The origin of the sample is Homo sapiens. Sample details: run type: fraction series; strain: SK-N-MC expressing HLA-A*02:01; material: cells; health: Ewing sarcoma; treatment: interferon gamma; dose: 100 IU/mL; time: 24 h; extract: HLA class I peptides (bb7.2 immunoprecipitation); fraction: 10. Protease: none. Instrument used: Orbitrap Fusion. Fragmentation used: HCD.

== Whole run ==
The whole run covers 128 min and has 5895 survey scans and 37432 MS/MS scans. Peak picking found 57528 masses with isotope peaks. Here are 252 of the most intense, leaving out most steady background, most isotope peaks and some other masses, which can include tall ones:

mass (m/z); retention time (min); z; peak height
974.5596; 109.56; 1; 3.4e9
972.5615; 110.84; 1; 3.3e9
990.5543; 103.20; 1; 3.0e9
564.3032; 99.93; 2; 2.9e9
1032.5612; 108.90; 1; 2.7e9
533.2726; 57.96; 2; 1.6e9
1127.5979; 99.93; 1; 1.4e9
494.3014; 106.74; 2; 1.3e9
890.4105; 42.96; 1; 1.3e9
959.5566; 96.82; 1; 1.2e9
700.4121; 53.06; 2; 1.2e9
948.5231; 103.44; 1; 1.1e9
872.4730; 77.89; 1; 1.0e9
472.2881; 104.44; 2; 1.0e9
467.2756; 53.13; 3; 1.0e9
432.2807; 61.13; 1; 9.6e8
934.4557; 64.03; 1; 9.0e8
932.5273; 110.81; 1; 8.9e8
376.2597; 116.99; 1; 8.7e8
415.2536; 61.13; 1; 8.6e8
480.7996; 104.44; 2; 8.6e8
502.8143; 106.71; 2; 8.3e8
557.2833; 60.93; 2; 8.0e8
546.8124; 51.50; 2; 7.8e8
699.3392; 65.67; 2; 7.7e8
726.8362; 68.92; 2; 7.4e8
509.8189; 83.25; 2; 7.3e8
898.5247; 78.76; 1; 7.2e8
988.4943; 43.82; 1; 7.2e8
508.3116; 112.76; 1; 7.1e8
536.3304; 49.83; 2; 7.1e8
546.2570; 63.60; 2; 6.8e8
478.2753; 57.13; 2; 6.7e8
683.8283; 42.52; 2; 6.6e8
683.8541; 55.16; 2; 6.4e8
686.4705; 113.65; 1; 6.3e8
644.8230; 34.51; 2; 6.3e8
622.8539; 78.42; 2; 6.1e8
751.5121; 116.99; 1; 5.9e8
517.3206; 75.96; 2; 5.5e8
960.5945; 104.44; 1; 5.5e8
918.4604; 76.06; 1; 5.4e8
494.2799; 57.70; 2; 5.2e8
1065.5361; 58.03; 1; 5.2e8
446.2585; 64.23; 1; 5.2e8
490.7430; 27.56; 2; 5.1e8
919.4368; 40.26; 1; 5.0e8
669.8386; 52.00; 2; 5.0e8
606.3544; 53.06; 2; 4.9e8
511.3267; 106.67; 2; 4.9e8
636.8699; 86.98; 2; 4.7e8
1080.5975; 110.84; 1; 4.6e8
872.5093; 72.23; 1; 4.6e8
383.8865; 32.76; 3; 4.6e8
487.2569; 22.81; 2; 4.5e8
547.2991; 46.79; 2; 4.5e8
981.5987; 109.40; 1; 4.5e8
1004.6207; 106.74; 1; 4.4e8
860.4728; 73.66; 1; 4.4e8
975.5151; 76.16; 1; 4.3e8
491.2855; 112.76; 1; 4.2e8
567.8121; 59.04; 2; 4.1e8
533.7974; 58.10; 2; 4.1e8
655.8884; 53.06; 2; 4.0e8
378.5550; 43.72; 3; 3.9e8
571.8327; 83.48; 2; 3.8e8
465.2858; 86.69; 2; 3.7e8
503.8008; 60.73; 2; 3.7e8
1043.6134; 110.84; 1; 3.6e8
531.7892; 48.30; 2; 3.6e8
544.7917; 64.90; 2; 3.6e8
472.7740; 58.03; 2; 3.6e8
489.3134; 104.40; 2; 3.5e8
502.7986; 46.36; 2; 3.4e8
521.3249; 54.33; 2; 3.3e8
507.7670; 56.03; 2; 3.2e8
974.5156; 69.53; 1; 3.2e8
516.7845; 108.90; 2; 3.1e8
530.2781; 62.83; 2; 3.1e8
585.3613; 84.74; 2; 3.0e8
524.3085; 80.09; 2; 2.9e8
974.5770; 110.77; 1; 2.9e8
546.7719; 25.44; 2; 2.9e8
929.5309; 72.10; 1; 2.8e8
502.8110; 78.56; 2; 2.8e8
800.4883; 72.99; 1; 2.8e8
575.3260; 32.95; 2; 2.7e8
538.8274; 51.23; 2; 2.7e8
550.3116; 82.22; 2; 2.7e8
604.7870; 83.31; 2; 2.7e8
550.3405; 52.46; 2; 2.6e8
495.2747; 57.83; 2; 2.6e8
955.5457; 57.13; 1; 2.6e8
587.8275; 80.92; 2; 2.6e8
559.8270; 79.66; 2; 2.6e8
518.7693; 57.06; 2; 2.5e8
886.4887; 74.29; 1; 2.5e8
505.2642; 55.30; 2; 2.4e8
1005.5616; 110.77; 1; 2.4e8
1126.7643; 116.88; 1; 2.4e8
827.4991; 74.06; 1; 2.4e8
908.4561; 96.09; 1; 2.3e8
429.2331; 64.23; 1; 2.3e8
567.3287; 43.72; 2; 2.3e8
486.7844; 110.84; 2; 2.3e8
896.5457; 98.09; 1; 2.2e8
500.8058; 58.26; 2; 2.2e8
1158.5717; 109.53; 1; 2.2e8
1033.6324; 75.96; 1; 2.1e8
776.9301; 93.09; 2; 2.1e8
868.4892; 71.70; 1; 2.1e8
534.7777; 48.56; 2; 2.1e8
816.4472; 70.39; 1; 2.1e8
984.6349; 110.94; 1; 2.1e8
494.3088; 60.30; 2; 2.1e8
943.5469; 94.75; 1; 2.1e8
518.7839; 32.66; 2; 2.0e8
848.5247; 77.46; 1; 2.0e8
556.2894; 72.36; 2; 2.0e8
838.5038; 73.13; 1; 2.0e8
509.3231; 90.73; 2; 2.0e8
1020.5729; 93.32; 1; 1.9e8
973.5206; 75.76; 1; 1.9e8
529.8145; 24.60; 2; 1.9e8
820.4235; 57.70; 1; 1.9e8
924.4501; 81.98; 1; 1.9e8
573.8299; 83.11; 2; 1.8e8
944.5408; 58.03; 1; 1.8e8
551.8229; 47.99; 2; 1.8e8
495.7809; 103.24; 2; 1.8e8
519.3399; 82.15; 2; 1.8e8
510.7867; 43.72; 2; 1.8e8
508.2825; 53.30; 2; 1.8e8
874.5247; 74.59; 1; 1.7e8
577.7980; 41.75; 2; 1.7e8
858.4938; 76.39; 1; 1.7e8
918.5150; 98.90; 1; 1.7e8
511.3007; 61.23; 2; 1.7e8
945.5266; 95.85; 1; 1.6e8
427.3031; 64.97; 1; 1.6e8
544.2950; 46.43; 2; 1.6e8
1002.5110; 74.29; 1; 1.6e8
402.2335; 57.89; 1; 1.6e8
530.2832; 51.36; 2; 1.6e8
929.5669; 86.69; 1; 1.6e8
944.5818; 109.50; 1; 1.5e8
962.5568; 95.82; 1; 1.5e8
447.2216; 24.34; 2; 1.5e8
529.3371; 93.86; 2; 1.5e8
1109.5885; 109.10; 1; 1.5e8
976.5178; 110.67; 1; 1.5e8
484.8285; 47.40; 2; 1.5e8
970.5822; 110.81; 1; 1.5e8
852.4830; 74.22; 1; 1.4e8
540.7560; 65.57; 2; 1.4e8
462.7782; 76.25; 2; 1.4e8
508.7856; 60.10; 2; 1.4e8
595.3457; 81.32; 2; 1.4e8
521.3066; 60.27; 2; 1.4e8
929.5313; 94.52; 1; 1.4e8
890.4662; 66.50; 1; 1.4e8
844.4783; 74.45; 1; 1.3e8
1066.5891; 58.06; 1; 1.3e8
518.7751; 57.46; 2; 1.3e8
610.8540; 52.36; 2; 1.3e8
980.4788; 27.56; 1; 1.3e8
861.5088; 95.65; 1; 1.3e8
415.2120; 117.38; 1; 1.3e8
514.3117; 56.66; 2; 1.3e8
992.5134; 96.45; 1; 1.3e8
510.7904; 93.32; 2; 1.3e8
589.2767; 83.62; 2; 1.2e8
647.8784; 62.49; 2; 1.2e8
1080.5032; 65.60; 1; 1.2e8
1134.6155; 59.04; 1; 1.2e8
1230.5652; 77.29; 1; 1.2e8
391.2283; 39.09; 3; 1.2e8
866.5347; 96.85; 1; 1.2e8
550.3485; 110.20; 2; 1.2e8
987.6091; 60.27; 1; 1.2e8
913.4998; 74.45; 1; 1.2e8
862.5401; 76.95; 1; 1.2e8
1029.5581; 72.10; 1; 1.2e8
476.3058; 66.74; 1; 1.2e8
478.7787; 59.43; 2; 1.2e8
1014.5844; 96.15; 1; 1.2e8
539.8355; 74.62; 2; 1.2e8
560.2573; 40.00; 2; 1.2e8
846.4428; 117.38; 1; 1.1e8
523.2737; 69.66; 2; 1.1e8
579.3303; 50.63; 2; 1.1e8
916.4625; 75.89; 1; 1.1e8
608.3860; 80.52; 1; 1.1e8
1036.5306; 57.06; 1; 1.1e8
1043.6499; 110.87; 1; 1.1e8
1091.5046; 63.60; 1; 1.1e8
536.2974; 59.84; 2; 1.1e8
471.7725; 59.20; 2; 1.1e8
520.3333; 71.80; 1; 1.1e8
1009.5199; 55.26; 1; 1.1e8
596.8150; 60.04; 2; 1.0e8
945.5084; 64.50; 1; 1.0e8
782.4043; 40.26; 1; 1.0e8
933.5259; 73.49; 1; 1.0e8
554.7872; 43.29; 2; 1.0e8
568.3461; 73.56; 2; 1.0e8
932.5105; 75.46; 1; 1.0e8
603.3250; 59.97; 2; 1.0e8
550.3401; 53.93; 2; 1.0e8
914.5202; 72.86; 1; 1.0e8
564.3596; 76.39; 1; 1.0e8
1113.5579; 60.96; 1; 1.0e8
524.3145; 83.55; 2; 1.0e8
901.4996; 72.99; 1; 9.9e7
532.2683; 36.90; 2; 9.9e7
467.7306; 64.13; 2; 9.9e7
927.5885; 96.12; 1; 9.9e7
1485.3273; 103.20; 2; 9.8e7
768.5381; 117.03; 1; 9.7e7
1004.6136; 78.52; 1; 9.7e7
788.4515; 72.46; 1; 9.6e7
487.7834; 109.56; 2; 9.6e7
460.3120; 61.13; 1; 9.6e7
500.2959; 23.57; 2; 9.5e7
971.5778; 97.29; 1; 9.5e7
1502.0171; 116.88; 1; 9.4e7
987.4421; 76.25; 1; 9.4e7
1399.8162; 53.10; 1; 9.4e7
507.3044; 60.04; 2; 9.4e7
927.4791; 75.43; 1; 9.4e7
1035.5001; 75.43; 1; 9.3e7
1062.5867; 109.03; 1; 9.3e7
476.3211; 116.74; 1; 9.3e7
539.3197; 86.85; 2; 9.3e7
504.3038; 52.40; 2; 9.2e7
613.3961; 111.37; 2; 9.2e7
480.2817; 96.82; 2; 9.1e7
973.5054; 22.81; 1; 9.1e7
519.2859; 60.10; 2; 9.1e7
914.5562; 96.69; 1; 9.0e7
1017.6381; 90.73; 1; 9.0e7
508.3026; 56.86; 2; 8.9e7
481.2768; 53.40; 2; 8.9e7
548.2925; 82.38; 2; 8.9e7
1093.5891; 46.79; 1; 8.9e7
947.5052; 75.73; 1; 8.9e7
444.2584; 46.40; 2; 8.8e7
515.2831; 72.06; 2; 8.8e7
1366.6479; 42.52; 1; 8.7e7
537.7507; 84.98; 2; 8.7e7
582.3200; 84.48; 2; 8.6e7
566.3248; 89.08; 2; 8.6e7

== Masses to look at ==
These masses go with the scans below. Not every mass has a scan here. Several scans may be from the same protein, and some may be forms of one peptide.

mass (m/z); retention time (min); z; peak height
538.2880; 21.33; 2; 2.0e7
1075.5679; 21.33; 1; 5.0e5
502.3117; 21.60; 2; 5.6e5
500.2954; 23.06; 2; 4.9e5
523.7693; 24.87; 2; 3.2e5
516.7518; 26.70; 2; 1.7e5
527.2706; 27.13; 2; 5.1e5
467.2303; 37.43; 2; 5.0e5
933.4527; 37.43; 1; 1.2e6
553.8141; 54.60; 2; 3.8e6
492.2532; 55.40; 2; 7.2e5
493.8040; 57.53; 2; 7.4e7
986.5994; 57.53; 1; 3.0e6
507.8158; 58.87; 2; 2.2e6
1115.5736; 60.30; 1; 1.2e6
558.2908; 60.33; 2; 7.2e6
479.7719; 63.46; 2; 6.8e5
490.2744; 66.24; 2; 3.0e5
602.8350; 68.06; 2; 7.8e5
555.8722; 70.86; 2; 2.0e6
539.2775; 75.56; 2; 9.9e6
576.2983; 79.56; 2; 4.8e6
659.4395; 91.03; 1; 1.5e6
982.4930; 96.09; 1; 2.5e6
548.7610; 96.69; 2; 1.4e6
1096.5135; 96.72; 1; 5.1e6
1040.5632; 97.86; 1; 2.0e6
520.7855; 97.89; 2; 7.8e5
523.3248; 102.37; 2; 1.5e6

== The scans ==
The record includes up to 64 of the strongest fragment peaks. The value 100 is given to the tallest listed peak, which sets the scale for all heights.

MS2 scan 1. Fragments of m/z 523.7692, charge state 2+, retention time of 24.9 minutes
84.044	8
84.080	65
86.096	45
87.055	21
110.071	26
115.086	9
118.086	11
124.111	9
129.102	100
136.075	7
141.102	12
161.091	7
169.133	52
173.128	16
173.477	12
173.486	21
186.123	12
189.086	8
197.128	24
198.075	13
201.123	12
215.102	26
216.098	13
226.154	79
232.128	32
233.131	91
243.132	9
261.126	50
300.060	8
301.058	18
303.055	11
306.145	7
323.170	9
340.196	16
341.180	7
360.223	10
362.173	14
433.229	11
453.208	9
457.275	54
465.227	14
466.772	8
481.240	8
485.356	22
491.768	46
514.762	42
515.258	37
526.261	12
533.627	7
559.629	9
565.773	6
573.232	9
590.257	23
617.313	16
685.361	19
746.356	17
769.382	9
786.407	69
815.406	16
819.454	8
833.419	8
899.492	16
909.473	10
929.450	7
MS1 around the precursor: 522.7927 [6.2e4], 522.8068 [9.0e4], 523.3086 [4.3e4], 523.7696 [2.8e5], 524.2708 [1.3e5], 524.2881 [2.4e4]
Match: M[+15.9949]LTNNPKNV [99%]
Peaks accounted for: y1 118.09; y2 232.13; y3 360.22; y4 457.28; y6 685.36; y7 786.41; y8 899.49; b2 261.13; b3 362.17; b5 590.26; b7 815.41; b8 929.45; b8^2 465.23; y2-NH3 215.10; y7-NH3 769.38; b2-CH4SO 197.13; b5-CH4SO 526.26; b5-NH3 573.23; a2 233.13; parent-CH4SO^2 491.77; parent-H2O^2 514.76; parent-NH3^2 515.26; internal TN 216.10; internal PK 226.15; internal NPK 340.20; imm. K-NH3 84.08; imm. L/I 86.10; imm. N 87.06

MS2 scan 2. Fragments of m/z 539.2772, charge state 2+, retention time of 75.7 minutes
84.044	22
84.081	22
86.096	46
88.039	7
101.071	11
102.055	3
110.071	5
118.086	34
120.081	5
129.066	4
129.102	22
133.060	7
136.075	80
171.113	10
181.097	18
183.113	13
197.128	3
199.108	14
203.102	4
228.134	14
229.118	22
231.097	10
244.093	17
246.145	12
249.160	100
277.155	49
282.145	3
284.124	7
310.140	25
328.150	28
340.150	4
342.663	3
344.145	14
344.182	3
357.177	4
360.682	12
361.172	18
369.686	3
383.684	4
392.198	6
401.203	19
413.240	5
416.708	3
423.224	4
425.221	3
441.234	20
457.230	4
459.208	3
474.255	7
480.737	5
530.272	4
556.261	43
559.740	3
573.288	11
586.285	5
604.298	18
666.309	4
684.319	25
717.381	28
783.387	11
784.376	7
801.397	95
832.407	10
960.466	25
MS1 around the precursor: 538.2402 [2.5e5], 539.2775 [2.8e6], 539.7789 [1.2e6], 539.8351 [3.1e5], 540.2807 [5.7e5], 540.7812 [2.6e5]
Match: YIPTELDQV [99%]
Peaks accounted for: y1 118.09; y2 246.15; y3 361.17; y4 474.26; y7 801.40; b2 277.16; b5 604.30; b6 717.38; b7 832.41; b8 960.47; y2-H2O 228.13; y2-NH3 229.12; y3-NH3 344.15; y4-NH3 457.23; y7-H2O 783.39; y7-NH3 784.38; b5-H2O 586.29; a2 249.16; parent-H2O^2 530.27; internal PT-CO 171.11; internal PT-H2O 181.10; internal PT 199.11; internal TE-CO 203.10; internal TE 231.10; internal DQ 244.09; internal PTE-H2O 310.14; internal PTE 328.15; internal TEL 344.18; internal LDQ 357.18; internal IPTE 441.23; internal TELD 459.21; internal PTELD 556.26; internal PTELDQ 684.32; imm. E-H2O 84.04; imm. L/I 86.10; imm. D 88.04; imm. Q 101.07; imm. E 102.06; imm. Y 136.08

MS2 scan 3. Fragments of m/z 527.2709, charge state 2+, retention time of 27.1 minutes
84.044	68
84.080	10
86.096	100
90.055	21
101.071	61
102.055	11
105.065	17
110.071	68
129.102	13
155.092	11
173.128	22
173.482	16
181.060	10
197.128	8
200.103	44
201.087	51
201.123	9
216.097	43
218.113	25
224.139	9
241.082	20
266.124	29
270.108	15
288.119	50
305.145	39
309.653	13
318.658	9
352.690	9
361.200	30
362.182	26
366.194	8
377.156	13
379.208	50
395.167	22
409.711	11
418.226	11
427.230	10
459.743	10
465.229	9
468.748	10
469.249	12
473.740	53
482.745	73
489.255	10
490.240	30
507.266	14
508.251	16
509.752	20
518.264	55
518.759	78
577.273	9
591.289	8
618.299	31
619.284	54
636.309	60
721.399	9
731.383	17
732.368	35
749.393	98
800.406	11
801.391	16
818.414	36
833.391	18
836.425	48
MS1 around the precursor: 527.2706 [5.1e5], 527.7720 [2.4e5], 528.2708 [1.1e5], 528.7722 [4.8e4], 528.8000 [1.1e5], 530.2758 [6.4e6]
Match: QLHQEISQA [99%]
Peaks accounted for: y1 90.06; y2 218.11; y3 305.15; y4 418.23; b3 379.21; b4 507.27; b5 636.31; b5^2 318.66; b6 749.39; b7 836.43; b8^2 482.75; y2-H2O 200.10; y2-NH3 201.09; y3-NH3 288.12; b2-H2O 224.14; b3-H2O 361.20; b3-NH3 362.18; b4-H2O 489.26; b4-NH3 490.24; b5-H2O 618.30; b5-NH3 619.28; b5-H2O^2 309.65; b6-H2O 731.38; b6-NH3 732.37; b6-H2O^2 366.19; b7-H2O 818.41; b7-H2O^2 409.71; b8-H2O^2 473.74; a1 101.07; a6 721.40; parent-H2O^2 518.26; parent-NH3^2 518.76; internal IS-CO 173.13; internal IS 201.12; internal SQ 216.10; internal HQ 266.12; internal HQE-H2O 377.16; internal HQE 395.17; internal LHQE 508.25; imm. E-H2O 84.04; imm. L/I 86.10; imm. E 102.06; imm. H 110.07

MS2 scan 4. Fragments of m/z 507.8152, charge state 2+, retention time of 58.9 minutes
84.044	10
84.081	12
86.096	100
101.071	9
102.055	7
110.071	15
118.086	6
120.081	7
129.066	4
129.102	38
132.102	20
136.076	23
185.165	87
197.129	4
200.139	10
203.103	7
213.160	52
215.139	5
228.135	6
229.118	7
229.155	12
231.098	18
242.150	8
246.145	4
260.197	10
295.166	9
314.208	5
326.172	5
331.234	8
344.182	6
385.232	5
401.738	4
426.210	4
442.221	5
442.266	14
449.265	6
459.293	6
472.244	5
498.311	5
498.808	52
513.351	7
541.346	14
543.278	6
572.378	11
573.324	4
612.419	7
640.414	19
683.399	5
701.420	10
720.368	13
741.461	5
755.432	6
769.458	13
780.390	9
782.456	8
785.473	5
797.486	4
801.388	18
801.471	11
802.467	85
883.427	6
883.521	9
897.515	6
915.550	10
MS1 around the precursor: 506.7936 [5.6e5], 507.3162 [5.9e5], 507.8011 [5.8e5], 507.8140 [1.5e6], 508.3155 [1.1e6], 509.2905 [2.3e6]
Match: VLTELQAKI [99%]
Peaks accounted for: y1 132.10; y2 260.20; y3 331.23; y4 459.29; y5 572.38; y6 701.42; y7 802.47; y7^2 401.74; y8 915.55; b2 213.16; b3 314.21; b7 755.43; b8 883.52; b8^2 442.27; a2 185.17; parent-H2O^2 498.81; internal LT-H2O 197.13; internal AK 200.14; internal TE-CO 203.10; internal LT 215.14; internal TE 231.10; internal LQ 242.15; internal LTE-H2O 326.17; internal LTE 344.18; internal TELQ 472.24; imm. E-H2O 84.04; imm. K-NH3 84.08; imm. L/I 86.10; imm. Q 101.07; imm. E 102.06

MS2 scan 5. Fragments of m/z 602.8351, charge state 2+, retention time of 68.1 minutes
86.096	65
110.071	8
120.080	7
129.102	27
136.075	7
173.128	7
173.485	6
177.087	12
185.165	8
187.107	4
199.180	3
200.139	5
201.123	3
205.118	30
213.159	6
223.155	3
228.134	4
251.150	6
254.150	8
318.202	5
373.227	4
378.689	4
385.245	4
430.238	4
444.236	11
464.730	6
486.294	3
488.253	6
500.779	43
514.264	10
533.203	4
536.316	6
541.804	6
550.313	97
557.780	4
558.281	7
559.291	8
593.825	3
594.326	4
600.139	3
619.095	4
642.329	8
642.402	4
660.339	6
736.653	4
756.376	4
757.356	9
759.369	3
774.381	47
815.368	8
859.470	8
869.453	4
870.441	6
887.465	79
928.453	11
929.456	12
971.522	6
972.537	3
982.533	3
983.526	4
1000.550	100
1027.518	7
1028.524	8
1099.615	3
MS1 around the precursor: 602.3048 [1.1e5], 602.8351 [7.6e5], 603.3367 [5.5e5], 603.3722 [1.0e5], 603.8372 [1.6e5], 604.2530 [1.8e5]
Match: KIMDATNILVS [99%]
Peaks accounted for: y2 205.12; y3 318.20; b3 373.23; b4 488.25; b5 559.29; b6 660.34; b7 774.38; b8 887.47; b8^2 444.24; b9 1000.55; b9^2 500.78; b10 1099.62; b10^2 550.31; y2-H2O 187.11; b6-H2O 642.33; b7-H2O 756.38; b7-NH3 757.36; b7-H2O^2 378.69; b8-H2O 869.45; b8-NH3 870.44; b9-H2O 982.53; b9-NH3 983.53; b10-NH3^2 541.80; a8 859.47; parent-H2O^2 593.83; parent-NH3^2 594.33; internal LV-CO 185.17; internal NI-CO 200.14; internal LV 213.16; internal NI 228.13; imm. L/I 86.10

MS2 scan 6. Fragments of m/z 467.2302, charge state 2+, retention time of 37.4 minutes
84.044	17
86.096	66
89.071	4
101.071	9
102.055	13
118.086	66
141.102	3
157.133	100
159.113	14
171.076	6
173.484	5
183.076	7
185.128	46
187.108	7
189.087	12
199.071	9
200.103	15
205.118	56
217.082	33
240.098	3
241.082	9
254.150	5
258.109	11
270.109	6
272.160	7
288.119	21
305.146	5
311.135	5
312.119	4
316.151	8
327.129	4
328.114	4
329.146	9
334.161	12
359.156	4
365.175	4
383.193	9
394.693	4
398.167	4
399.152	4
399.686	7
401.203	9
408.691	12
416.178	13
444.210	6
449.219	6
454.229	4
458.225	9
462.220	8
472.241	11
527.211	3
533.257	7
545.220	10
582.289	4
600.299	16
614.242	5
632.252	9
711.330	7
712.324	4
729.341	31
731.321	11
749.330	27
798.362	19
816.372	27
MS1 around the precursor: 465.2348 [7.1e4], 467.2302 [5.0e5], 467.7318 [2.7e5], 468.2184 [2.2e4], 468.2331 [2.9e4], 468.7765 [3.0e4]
Match: AISEAQESV [99%]
Peaks accounted for: y1 118.09; y2 205.12; y3 334.16; y4 462.22; y5 533.26; y7 749.33; b2 185.13; b3 272.16; b4 401.20; b5 472.24; b6 600.30; b7 729.34; b8 816.37; y2-H2O 187.11; y3-H2O 316.15; y4-H2O 444.21; y7-H2O 731.32; b3-H2O 254.15; b4-H2O 383.19; b5-H2O 454.23; b6-H2O 582.29; b7-H2O 711.33; b8-H2O 798.36; a2 157.13; parent-H2O^2 458.23; internal SE-CO 189.09; internal SE-H2O 199.07; internal AQ 200.10; internal SE 217.08; internal QE-H2O 240.10; internal QE 258.11; internal SEA-H2O 270.11; internal SEA 288.12; internal EAQ-H2O 311.14; internal EAQ 329.15; internal SEAQ 416.18; imm. E-H2O 84.04; imm. L/I 86.10; imm. Q 101.07; imm. E 102.06

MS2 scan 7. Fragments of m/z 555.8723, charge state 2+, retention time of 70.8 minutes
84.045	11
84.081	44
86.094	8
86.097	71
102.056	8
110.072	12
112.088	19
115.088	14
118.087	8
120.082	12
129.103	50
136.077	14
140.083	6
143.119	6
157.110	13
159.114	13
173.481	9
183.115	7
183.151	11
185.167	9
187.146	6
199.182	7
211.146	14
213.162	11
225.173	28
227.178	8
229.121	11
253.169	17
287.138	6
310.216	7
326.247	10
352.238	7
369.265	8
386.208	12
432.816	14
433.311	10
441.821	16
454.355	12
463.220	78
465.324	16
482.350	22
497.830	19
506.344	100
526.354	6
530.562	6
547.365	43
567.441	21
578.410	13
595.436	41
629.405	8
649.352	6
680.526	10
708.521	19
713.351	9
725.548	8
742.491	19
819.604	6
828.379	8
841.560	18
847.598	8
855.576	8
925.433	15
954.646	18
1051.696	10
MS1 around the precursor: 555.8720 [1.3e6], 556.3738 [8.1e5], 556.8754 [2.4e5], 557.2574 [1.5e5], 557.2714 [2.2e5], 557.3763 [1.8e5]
Match: RLVILLREV [99%]
Peaks accounted for: y1 118.09; y5 629.41; y6 742.49; y7 841.56; y8 954.65; b3 369.27; b4 482.35; b5 595.44; b6 708.52; b7^2 432.82; y2-H2O 229.12; y3-NH3 386.21; b2-NH3 253.17; b3-NH3 352.24; b4-NH3 465.32; b5-NH3 578.41; b7-NH3 847.60; a4 454.36; a5 567.44; a6 680.53; parent-NH3^2 547.37; internal LVI 326.25; imm. E-H2O 84.05; imm. L/I 86.10; imm. E 102.06; imm. R-NH3 112.09

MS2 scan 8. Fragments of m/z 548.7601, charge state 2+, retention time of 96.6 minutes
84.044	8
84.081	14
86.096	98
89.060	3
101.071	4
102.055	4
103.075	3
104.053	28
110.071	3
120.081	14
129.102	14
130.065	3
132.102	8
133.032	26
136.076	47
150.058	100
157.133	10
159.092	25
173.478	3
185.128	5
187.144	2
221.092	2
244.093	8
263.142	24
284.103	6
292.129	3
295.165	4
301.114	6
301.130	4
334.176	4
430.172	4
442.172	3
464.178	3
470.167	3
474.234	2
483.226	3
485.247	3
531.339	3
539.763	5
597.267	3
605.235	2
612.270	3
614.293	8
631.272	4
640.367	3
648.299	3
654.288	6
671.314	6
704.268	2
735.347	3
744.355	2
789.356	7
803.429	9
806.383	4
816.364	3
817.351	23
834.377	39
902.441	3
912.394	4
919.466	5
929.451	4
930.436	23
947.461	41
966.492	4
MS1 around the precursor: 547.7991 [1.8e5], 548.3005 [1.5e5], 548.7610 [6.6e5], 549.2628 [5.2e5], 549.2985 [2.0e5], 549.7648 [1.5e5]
Match: ALWNEGYIM [99%]
Peaks accounted for: y1 150.06; y2 263.14; y4 483.23; y5 612.27; y7 912.39; b2 185.13; b4 485.25; b5 614.29; b6 671.31; b7 834.38; b8 947.46; b5-NH3 597.27; b6-NH3 654.29; b7-H2O 816.36; b7-NH3 817.35; b8-H2O 929.45; b8-NH3 930.44; a2 157.13; a7 806.38; a8 919.47; internal GY 221.09; internal NE 244.09; internal NEG 301.11; internal WN 301.13; internal GYI 334.18; internal WNE 430.17; internal NEGY 464.18; imm. E-H2O 84.04; imm. L/I 86.10; imm. E 102.06; imm. M 104.05; imm. Y 136.08; imm. W 159.09

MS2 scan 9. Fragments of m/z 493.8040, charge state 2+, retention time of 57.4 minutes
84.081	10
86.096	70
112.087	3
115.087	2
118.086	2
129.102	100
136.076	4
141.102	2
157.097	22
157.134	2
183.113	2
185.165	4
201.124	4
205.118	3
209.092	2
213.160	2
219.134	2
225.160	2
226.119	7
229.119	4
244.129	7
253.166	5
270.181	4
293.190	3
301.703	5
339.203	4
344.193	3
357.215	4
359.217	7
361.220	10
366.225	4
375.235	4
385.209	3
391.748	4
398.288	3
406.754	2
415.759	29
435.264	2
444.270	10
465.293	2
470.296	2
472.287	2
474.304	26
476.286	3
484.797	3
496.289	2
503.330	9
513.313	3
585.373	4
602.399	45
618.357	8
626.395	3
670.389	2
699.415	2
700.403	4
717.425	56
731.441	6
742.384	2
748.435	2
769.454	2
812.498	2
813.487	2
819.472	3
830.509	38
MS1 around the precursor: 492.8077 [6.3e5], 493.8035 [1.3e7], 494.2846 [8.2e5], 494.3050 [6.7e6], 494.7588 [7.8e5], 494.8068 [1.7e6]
Match: GVLDKLRSV [99%]
Peaks accounted for: y1 118.09; y2 205.12; y3 361.22; y4 474.30; y5 602.40; y5^2 301.70; y6 717.43; y6^2 359.22; y7 830.51; y7^2 415.76; y8^2 465.29; b2 157.10; b3 270.18; b4 385.21; b7^2 391.75; b8^2 435.26; y3-NH3 344.19; y5-NH3 585.37; y5-NH3^2 293.19; y6-H2O 699.42; y6-NH3 700.40; y7-H2O 812.50; y7-NH3 813.49; y7-H2O^2 406.75; a2 129.10; a4 357.22; parent-H2O^2 484.80; internal VL-CO 185.17; internal LD-CO 201.12; internal VL 213.16; internal LD 229.12; internal DK 244.13; internal KLR 398.29; internal LDKL 470.30; internal DKLR 513.31; imm. K-NH3 84.08; imm. L/I 86.10; imm. R-NH3 112.09
Apparently also in the isolation window: APAYLPRSL [z=2] - y2 219.13; y3 375.24; y4 472.29; y6 748.44; y7 819.47

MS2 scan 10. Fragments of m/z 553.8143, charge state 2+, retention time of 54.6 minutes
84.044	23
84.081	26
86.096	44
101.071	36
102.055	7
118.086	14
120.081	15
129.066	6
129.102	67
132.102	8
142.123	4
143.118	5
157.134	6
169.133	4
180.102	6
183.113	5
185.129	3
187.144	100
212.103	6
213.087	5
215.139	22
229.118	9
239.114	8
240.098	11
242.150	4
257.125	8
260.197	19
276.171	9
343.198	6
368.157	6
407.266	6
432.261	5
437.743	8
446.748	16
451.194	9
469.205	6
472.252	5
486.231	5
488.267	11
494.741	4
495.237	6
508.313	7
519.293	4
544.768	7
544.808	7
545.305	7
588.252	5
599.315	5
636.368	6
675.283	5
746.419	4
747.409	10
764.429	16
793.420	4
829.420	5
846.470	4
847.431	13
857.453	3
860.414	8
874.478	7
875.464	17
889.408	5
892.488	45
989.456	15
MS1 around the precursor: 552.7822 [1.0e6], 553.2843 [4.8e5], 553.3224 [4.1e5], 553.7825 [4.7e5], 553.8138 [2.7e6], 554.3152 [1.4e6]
Match: TLQQQTFKI [99%]
Peaks accounted for: y1 132.10; y2 260.20; y3 407.27; y4 508.31; y5 636.37; y6 764.43; y7 892.49; y7^2 446.75; b2 215.14; b3 343.20; b5 599.32; b7 847.43; b8^2 488.27; y6-H2O 746.42; y6-NH3 747.41; y7-H2O 874.48; y7-NH3 875.46; y7-H2O^2 437.74; b7-H2O 829.42; a2 187.14; parent-H2O^2 544.81; parent-NH3^2 545.31; internal LQ 242.15; internal QQ 257.13; internal FK 276.17; internal QQQT 486.23; imm. Q-NH3 84.04; imm. K-NH3 84.08; imm. L/I 86.10; imm. Q 101.07; imm. F 120.08

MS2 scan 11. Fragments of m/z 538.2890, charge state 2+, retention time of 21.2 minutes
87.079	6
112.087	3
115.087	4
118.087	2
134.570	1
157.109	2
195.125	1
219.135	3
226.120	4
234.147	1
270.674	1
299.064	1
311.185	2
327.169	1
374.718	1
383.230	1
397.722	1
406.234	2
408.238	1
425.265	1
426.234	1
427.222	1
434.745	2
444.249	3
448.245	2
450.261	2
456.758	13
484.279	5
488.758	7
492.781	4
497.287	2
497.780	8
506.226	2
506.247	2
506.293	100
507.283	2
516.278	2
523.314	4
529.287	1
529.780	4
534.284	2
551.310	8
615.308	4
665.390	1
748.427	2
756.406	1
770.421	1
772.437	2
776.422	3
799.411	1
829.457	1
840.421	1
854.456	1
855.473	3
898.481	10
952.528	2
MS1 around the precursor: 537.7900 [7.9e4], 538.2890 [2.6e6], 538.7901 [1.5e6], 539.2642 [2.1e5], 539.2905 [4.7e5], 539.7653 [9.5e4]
Match: RM[+15.9949]ARTPQTV [90%]
Peaks accounted for: y1 118.09; y2 219.14; y4 444.25; y7 772.44; y4-H2O 426.23; y4-NH3 427.22; y8-CH4SO 855.47; b3-CH4SO 311.19; b5-NH3 615.31; b7-NH3 840.42; parent-H2O^2 529.29; parent-NH3^2 529.78; imm. R-NH3 112.09

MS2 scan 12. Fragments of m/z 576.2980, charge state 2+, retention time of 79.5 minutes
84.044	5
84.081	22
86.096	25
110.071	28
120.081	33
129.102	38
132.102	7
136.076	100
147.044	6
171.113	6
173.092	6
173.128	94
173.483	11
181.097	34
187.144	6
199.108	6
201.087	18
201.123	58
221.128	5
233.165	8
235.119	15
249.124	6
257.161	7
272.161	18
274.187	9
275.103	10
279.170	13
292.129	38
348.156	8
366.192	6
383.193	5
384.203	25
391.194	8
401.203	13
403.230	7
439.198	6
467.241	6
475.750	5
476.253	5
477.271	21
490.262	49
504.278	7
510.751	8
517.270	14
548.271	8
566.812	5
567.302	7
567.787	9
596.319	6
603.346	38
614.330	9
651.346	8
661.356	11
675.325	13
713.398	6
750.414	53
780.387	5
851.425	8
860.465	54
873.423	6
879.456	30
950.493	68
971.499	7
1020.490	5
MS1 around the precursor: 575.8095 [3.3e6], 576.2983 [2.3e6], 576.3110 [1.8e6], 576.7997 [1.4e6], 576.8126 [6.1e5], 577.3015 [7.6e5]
Match: YQFVHPTFL [99%]
Peaks accounted for: y1 132.10; y2 279.17; y4 477.27; y5 614.33; y6 713.40; y7 860.47; b2 292.13; b3 439.20; b5 675.33; b7 873.42; b8 1020.49; b8^2 510.75; y5-H2O 596.32; y8-NH3 971.50; b2-NH3 275.10; parent-NH3^2 567.79; internal FVH 384.20; imm. Q-NH3 84.04; imm. L/I 86.10; imm. H 110.07; imm. F 120.08; imm. Y 136.08
Apparently also in the isolation window: SLAEFISERV [z=2] - b2 201.12; b3 272.16; y2 274.19; b4 401.20; y3 403.23; y4 490.26; b5 548.27; y5 603.35; b6 661.36; y6 750.41; y7 879.46; y8 950.49

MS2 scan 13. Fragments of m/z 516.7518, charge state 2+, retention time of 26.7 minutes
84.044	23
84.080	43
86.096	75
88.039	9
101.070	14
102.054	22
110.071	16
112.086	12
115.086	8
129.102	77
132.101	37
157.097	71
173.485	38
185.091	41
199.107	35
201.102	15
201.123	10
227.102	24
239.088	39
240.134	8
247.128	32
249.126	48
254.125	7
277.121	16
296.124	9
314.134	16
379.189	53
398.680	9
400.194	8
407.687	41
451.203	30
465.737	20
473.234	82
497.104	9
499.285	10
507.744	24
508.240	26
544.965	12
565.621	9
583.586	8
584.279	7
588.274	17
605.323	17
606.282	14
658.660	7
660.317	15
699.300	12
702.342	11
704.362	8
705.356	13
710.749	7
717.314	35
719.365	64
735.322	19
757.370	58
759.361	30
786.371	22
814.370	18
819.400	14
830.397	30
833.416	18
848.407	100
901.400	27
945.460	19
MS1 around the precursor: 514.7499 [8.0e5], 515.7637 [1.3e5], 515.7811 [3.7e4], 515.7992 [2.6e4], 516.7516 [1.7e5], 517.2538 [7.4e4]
Match: SPENRTTDL [99%]
Peaks accounted for: y1 132.10; y2 247.13; y5 605.32; y6 719.37; y7 848.41; y8 945.46; y8^2 473.23; b2 185.09; b3 314.13; b5 584.28; b7 786.37; b8 901.40; b8^2 451.20; y6-NH3 702.34; y7-H2O 830.40; b3-H2O 296.12; a2 157.10; parent-H2O^2 507.74; parent-NH3^2 508.24; internal PE-CO 199.11; internal PE 227.10; internal ENR 400.19; imm. E-H2O 84.04; imm. L/I 86.10; imm. D 88.04; imm. E 102.05; imm. R-NH3 112.09

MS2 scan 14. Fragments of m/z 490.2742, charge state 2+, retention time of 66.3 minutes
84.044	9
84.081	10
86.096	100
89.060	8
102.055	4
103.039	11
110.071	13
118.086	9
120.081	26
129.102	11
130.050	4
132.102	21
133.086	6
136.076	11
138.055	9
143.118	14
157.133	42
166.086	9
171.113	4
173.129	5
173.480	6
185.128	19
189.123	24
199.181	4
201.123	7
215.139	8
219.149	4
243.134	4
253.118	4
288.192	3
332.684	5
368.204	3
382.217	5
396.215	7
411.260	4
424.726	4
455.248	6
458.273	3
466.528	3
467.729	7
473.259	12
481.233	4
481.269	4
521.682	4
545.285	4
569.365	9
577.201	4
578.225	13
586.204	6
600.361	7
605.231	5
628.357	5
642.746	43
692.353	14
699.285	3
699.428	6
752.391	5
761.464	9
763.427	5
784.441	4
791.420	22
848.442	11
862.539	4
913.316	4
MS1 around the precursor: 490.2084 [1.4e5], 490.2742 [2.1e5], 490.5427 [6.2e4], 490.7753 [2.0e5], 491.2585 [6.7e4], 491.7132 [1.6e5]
Match: SMGRIFVGL [80%]; AM[+15.9949]GRIFVGL [20%]
Fragments explained for the first candidate: y1 132.10; y2 189.12; y3 288.19; y7 761.46; b5 545.29; b6 692.35; b7 791.42; b7^2 396.22; b8 848.44; b8^2 424.73; y2-H2O 171.11; a7 763.43; parent-H2O^2 481.27; imm. L/I 86.10; imm. F 120.08

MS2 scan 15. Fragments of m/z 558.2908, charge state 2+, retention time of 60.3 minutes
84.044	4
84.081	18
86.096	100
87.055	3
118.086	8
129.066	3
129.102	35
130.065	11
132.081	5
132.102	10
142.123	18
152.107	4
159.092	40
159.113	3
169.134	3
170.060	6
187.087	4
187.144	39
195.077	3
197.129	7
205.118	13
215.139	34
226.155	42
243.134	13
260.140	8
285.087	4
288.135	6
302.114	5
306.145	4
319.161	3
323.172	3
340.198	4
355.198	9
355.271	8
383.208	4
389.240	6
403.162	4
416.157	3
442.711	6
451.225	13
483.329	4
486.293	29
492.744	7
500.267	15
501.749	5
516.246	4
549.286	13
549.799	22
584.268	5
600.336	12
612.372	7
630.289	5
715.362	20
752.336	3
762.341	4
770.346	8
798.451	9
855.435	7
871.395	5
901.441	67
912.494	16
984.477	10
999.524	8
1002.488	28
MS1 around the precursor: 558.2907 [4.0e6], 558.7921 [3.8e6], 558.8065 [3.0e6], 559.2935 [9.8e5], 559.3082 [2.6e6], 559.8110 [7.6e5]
Match: ITWDNPKEL [99%]
Peaks accounted for: y1 132.10; y3 389.24; y4 486.29; y5 600.34; y6 715.36; y7 901.44; y7^2 451.23; y8 1002.49; y8^2 501.75; b2 215.14; b4 516.25; b5 630.29; b7 855.44; b8 984.48; b8^2 492.74; y2-H2O 243.13; y7-NH3^2 442.71; b2-H2O 197.13; b3-H2O 383.21; a2 187.14; parent-H2O^2 549.29; internal PK 226.16; internal TW-CO 260.14; internal TW 288.14; internal WD 302.11; internal NPK 340.20; internal PKE 355.20; internal TWD 403.16; internal WDN 416.16; imm. E-H2O 84.04; imm. K-NH3 84.08; imm. L/I 86.10; imm. N 87.06; imm. W 159.09
Apparently also in the isolation window: KLIQEWNSV [z=2] - y1 118.09; y2 205.12; y3 319.16; b3 355.27; b4 483.33; b5 612.37; y6 762.34; b6 798.45; b7 912.49; b8 999.52

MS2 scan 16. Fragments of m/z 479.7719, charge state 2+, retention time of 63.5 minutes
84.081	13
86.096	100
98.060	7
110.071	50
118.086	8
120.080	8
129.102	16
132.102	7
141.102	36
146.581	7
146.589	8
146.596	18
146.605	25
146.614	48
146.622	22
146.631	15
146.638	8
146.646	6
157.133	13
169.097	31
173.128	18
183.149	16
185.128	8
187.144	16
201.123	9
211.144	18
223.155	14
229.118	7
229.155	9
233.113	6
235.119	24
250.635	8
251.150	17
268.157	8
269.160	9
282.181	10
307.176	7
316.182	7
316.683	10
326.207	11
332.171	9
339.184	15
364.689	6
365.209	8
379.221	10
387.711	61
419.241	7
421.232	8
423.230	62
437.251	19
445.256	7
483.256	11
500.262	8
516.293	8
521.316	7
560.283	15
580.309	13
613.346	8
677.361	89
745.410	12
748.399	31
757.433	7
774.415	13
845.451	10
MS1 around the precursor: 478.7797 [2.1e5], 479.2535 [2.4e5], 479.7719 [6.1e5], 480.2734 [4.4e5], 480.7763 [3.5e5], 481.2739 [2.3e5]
Match: LPAPPHIDV [99%]
Peaks accounted for: y1 118.09; y2 233.11; y4 483.26; y5 580.31; y6 677.36; y6^2 339.18; y7 748.40; y8 845.45; y8^2 423.23; b2 211.14; b3 282.18; b6 613.35; b6^2 307.18; b8^2 421.23; a2 183.15; internal PA-CO 141.10; internal PA 169.10; internal ID-CO 201.12; internal HI-CO 223.16; internal ID 229.12; internal PH 235.12; internal HI 251.15; internal PPH 332.17; internal PPHI 445.26; internal PAPPH 500.26; internal PPHID 560.28; imm. L/I 86.10; imm. H 110.07

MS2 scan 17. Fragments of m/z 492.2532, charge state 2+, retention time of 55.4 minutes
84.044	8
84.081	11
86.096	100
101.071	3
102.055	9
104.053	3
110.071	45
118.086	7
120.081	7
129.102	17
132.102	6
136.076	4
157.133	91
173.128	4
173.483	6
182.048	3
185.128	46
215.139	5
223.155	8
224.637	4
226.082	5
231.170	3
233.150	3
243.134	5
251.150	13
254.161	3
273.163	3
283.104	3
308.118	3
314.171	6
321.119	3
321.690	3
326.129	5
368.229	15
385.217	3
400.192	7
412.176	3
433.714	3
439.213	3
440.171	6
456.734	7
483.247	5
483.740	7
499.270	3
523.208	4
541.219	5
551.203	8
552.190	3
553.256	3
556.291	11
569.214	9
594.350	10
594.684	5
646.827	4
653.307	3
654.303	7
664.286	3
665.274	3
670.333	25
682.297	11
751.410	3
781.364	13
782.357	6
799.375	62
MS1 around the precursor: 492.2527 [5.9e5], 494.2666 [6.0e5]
Match: ALENGMHLV [99%]
Peaks accounted for: y1 118.09; y2 231.17; y3 368.23; y4 499.27; y5 556.29; y6 670.33; y7 799.38; y7^2 400.19; y8^2 456.73; b2 185.13; b3 314.17; b8^2 433.71; y6-NH3 653.31; y7-H2O 781.36; y7-NH3 782.36; a2 157.13; parent-H2O^2 483.25; parent-NH3^2 483.74; internal LE-CO 215.14; internal HL-CO 223.16; internal LE 243.13; internal HL 251.15; internal GMH 326.13; internal GMHL 439.21; internal NGMH 440.17; imm. E-H2O 84.04; imm. L/I 86.10; imm. E 102.06; imm. M 104.05; imm. H 110.07

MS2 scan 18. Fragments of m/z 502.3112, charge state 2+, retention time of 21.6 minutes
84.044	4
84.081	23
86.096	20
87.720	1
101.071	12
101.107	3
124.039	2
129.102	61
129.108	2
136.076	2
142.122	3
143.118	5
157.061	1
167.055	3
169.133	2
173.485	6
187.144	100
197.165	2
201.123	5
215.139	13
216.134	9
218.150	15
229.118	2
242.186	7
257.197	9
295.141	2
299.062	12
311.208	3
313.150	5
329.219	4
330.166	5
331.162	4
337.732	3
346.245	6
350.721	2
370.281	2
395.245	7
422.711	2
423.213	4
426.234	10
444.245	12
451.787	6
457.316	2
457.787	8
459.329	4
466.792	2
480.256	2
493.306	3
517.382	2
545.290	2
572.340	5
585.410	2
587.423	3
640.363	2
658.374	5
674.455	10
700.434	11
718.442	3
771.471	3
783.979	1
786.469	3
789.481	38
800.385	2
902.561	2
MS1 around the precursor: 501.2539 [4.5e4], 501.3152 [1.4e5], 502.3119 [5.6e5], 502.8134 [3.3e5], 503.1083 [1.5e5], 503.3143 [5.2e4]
Match: TLDSKLKKA [99%]
Peaks accounted for: y2 218.15; y3 346.25; y4 459.33; y5 587.42; y6 674.46; y6^2 337.73; y7 789.48; y7^2 395.25; y8 902.56; y8^2 451.79; b2 215.14; b3 330.17; b5 545.29; b6 658.37; b7 786.47; b8^2 457.79; y2-NH3 201.12; y3-NH3 329.22; y7-H2O 771.47; b6-H2O 640.36; a2 187.14; parent-H2O^2 493.31; internal SK 216.13; internal LD 229.12; internal KL 242.19; internal KK 257.20; internal DSK-H2O 313.15; internal DSK 331.16; internal KLK 370.28; internal LDSK 444.25; internal SKLK 457.32; imm. K-NH3 84.08; imm. L/I 86.10; imm. K 101.11

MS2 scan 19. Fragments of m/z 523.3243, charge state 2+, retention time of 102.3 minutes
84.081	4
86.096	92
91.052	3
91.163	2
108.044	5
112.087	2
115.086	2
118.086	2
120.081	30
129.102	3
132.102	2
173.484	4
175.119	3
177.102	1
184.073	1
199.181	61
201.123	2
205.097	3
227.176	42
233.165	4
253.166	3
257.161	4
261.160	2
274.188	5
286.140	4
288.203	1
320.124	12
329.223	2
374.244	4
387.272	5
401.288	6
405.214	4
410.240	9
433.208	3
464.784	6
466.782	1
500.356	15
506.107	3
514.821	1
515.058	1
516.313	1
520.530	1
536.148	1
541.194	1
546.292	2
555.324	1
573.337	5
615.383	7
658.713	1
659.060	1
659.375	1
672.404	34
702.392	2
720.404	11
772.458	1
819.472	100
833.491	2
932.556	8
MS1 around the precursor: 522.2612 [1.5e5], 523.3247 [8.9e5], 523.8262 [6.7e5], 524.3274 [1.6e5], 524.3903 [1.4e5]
Match: LLFGDLLRV [99%]
Peaks accounted for: y1 118.09; y2 274.19; y3 387.27; y4 500.36; y5 615.38; y6 672.40; y7 819.47; y7^2 410.24; y8 932.56; y8^2 466.78; b2 227.18; b3 374.24; b5 546.29; b6 659.38; b7 772.46; b8^2 464.78; y2-NH3 257.16; a2 199.18; internal FG-CO 177.10; internal FG 205.10; internal LF-CO 233.17; internal LF 261.16; internal GDL 286.14; internal FGD 320.12; internal LFGD 433.21; imm. L/I 86.10; imm. R-NH3 112.09; imm. F 120.08

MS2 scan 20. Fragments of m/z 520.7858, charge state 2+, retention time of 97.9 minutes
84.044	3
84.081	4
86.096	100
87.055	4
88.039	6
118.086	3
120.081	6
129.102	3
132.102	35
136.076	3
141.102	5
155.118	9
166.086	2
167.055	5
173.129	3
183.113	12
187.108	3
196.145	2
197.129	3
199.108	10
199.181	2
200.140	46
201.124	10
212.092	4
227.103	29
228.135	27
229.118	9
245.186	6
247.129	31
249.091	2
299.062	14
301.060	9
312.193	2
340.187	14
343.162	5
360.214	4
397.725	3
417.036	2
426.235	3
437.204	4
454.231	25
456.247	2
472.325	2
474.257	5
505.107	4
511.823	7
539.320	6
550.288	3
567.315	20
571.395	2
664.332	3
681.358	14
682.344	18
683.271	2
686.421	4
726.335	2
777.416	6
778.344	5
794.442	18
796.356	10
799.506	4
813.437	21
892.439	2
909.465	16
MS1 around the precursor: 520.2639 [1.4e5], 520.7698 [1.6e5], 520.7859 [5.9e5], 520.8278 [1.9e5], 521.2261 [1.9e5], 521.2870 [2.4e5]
Match: NLPEINIDL [99%]
Peaks accounted for: y1 132.10; y2 247.13; y3 360.21; y4 474.26; y7 813.44; b2 228.14; b4 454.23; b5 567.32; b6 681.36; b7 794.44; b8 909.47; y2-H2O 229.12; y4-H2O 456.25; b4-NH3 437.20; b5-NH3 550.29; b6-NH3 664.33; b7-NH3 777.42; b8-NH3 892.44; a1 87.06; a2 200.14; a4 426.24; a5 539.32; internal PE-CO 199.11; internal PE 227.10; internal LPE 340.19; internal NID 343.16; internal PEINID 682.34; imm. E-H2O 84.04; imm. L/I 86.10; imm. D 88.04

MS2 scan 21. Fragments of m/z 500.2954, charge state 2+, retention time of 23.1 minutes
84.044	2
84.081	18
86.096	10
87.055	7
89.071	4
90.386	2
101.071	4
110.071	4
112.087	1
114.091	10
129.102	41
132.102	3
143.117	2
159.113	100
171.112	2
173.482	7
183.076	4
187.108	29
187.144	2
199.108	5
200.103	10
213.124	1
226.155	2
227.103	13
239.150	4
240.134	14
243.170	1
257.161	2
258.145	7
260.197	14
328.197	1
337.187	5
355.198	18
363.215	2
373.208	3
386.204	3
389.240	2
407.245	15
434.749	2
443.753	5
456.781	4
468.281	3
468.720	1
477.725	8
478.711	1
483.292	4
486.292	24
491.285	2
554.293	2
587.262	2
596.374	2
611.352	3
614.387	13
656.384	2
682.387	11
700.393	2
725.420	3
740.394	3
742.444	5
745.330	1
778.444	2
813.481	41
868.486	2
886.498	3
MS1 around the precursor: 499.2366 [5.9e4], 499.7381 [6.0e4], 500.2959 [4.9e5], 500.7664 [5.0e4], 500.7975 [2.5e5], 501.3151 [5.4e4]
Match: SVAQKPEKL [99%]
Peaks accounted for: y1 132.10; y2 260.20; y3 389.24; y4 486.29; y5 614.39; y6 742.44; y7 813.48; y7^2 407.25; y8^2 456.78; b2 187.11; b3 258.15; b4 386.20; b6 611.35; b7 740.39; b8 868.49; b8^2 434.75; y1-H2O 114.09; y2-NH3 243.17; y4-H2O 468.28; y5-H2O 596.37; y6-NH3 725.42; y6-NH3^2 363.22; b3-H2O 240.13; a2 159.11; parent-H2O^2 491.29; internal VA-CO 143.12; internal VA 171.11; internal PE-CO 199.11; internal AQ 200.10; internal KP 226.16; internal PE 227.10; internal QK 257.16; internal AQK 328.20; internal KPE-H2O 337.19; internal KPE 355.20; internal KPEK 483.29; imm. E-H2O 84.04; imm. K-NH3 84.08; imm. L/I 86.10; imm. Q 101.07

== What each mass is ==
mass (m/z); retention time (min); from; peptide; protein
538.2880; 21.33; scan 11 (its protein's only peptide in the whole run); RM[+15.9949]ARTPQTV; CYP51A1 (rests on one peptide)
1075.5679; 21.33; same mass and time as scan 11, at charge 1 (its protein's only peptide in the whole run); RM[+15.9949]ARTPQTV; CYP51A1 (rests on one peptide)
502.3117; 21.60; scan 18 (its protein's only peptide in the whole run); TLDSKLKKA; CKAP2L (rests on one peptide)
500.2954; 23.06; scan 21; SVAQKPEKL; ZC3H14
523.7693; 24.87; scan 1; M[+15.9949]LTNNPKNV; STAT3
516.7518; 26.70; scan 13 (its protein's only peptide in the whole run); SPENRTTDL; KIZ (rests on one peptide)
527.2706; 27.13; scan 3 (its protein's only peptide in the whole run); QLHQEISQA; RHOT1 (rests on one peptide)
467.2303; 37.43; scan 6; AISEAQESV; ZC3H14
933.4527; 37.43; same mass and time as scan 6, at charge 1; AISEAQESV; ZC3H14
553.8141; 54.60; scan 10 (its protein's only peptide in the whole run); TLQQQTFKI; RAD23B (or a close relative) (rests on one peptide)
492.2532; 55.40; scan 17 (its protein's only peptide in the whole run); ALENGMHLV; ARHGAP29 (rests on one peptide)
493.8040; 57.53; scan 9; GVLDKLRSV; ZC3H14
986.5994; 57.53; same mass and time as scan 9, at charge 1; GVLDKLRSV; ZC3H14
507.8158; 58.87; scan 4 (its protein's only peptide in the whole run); VLTELQAKI; ATF7IP (rests on one peptide)
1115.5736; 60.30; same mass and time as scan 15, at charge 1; ITWDNPKEL; DYNC2H1
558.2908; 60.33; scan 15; ITWDNPKEL; DYNC2H1
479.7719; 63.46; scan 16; LPAPPHIDV; NCBP1
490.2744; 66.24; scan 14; SMGRIFVGL (uncertain); DYNC2H1, if the peptide is right
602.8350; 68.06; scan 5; KIMDATNILVS; STAT3
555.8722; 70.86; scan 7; RLVILLREV; DYNC2H1
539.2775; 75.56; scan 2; YIPTELDQV; EIF3M
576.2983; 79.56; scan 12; YQFVHPTFL; DYNC2H1
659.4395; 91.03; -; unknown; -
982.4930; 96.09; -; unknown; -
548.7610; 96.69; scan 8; ALWNEGYIM; STAT3
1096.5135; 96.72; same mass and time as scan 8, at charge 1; ALWNEGYIM; STAT3
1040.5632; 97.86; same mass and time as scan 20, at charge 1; NLPEINIDL; DYNC2H1
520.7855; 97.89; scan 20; NLPEINIDL; DYNC2H1
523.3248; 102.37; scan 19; LLFGDLLRV; DYNC2H1

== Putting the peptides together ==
- Scans 1, 5 and 8: 3 peptides of Signal transducer and activator of transcription 3 (STAT3, P40763). These scans cover residues 482-490, 578-586 and 658-668 of its 770 residues.
- Scans 6, 9 and 21: 3 peptides of Zinc finger CCCH domain-containing protein 14 (ZC3H14, Q6PJT7). These scans cover residues 68-76, 358-366 and 589-597 of its 736 residues.
- Scans 7, 12, 15, 19 and 20: 5 peptides of Cytoplasmic dynein 2 heavy chain 1 (DYNC2H1, Q8NCM8). These scans cover residues 578-586, 663-671, 771-779, 1228-1236 and 2715-2723 of its 4307 residues. Scan 14 may belong here too.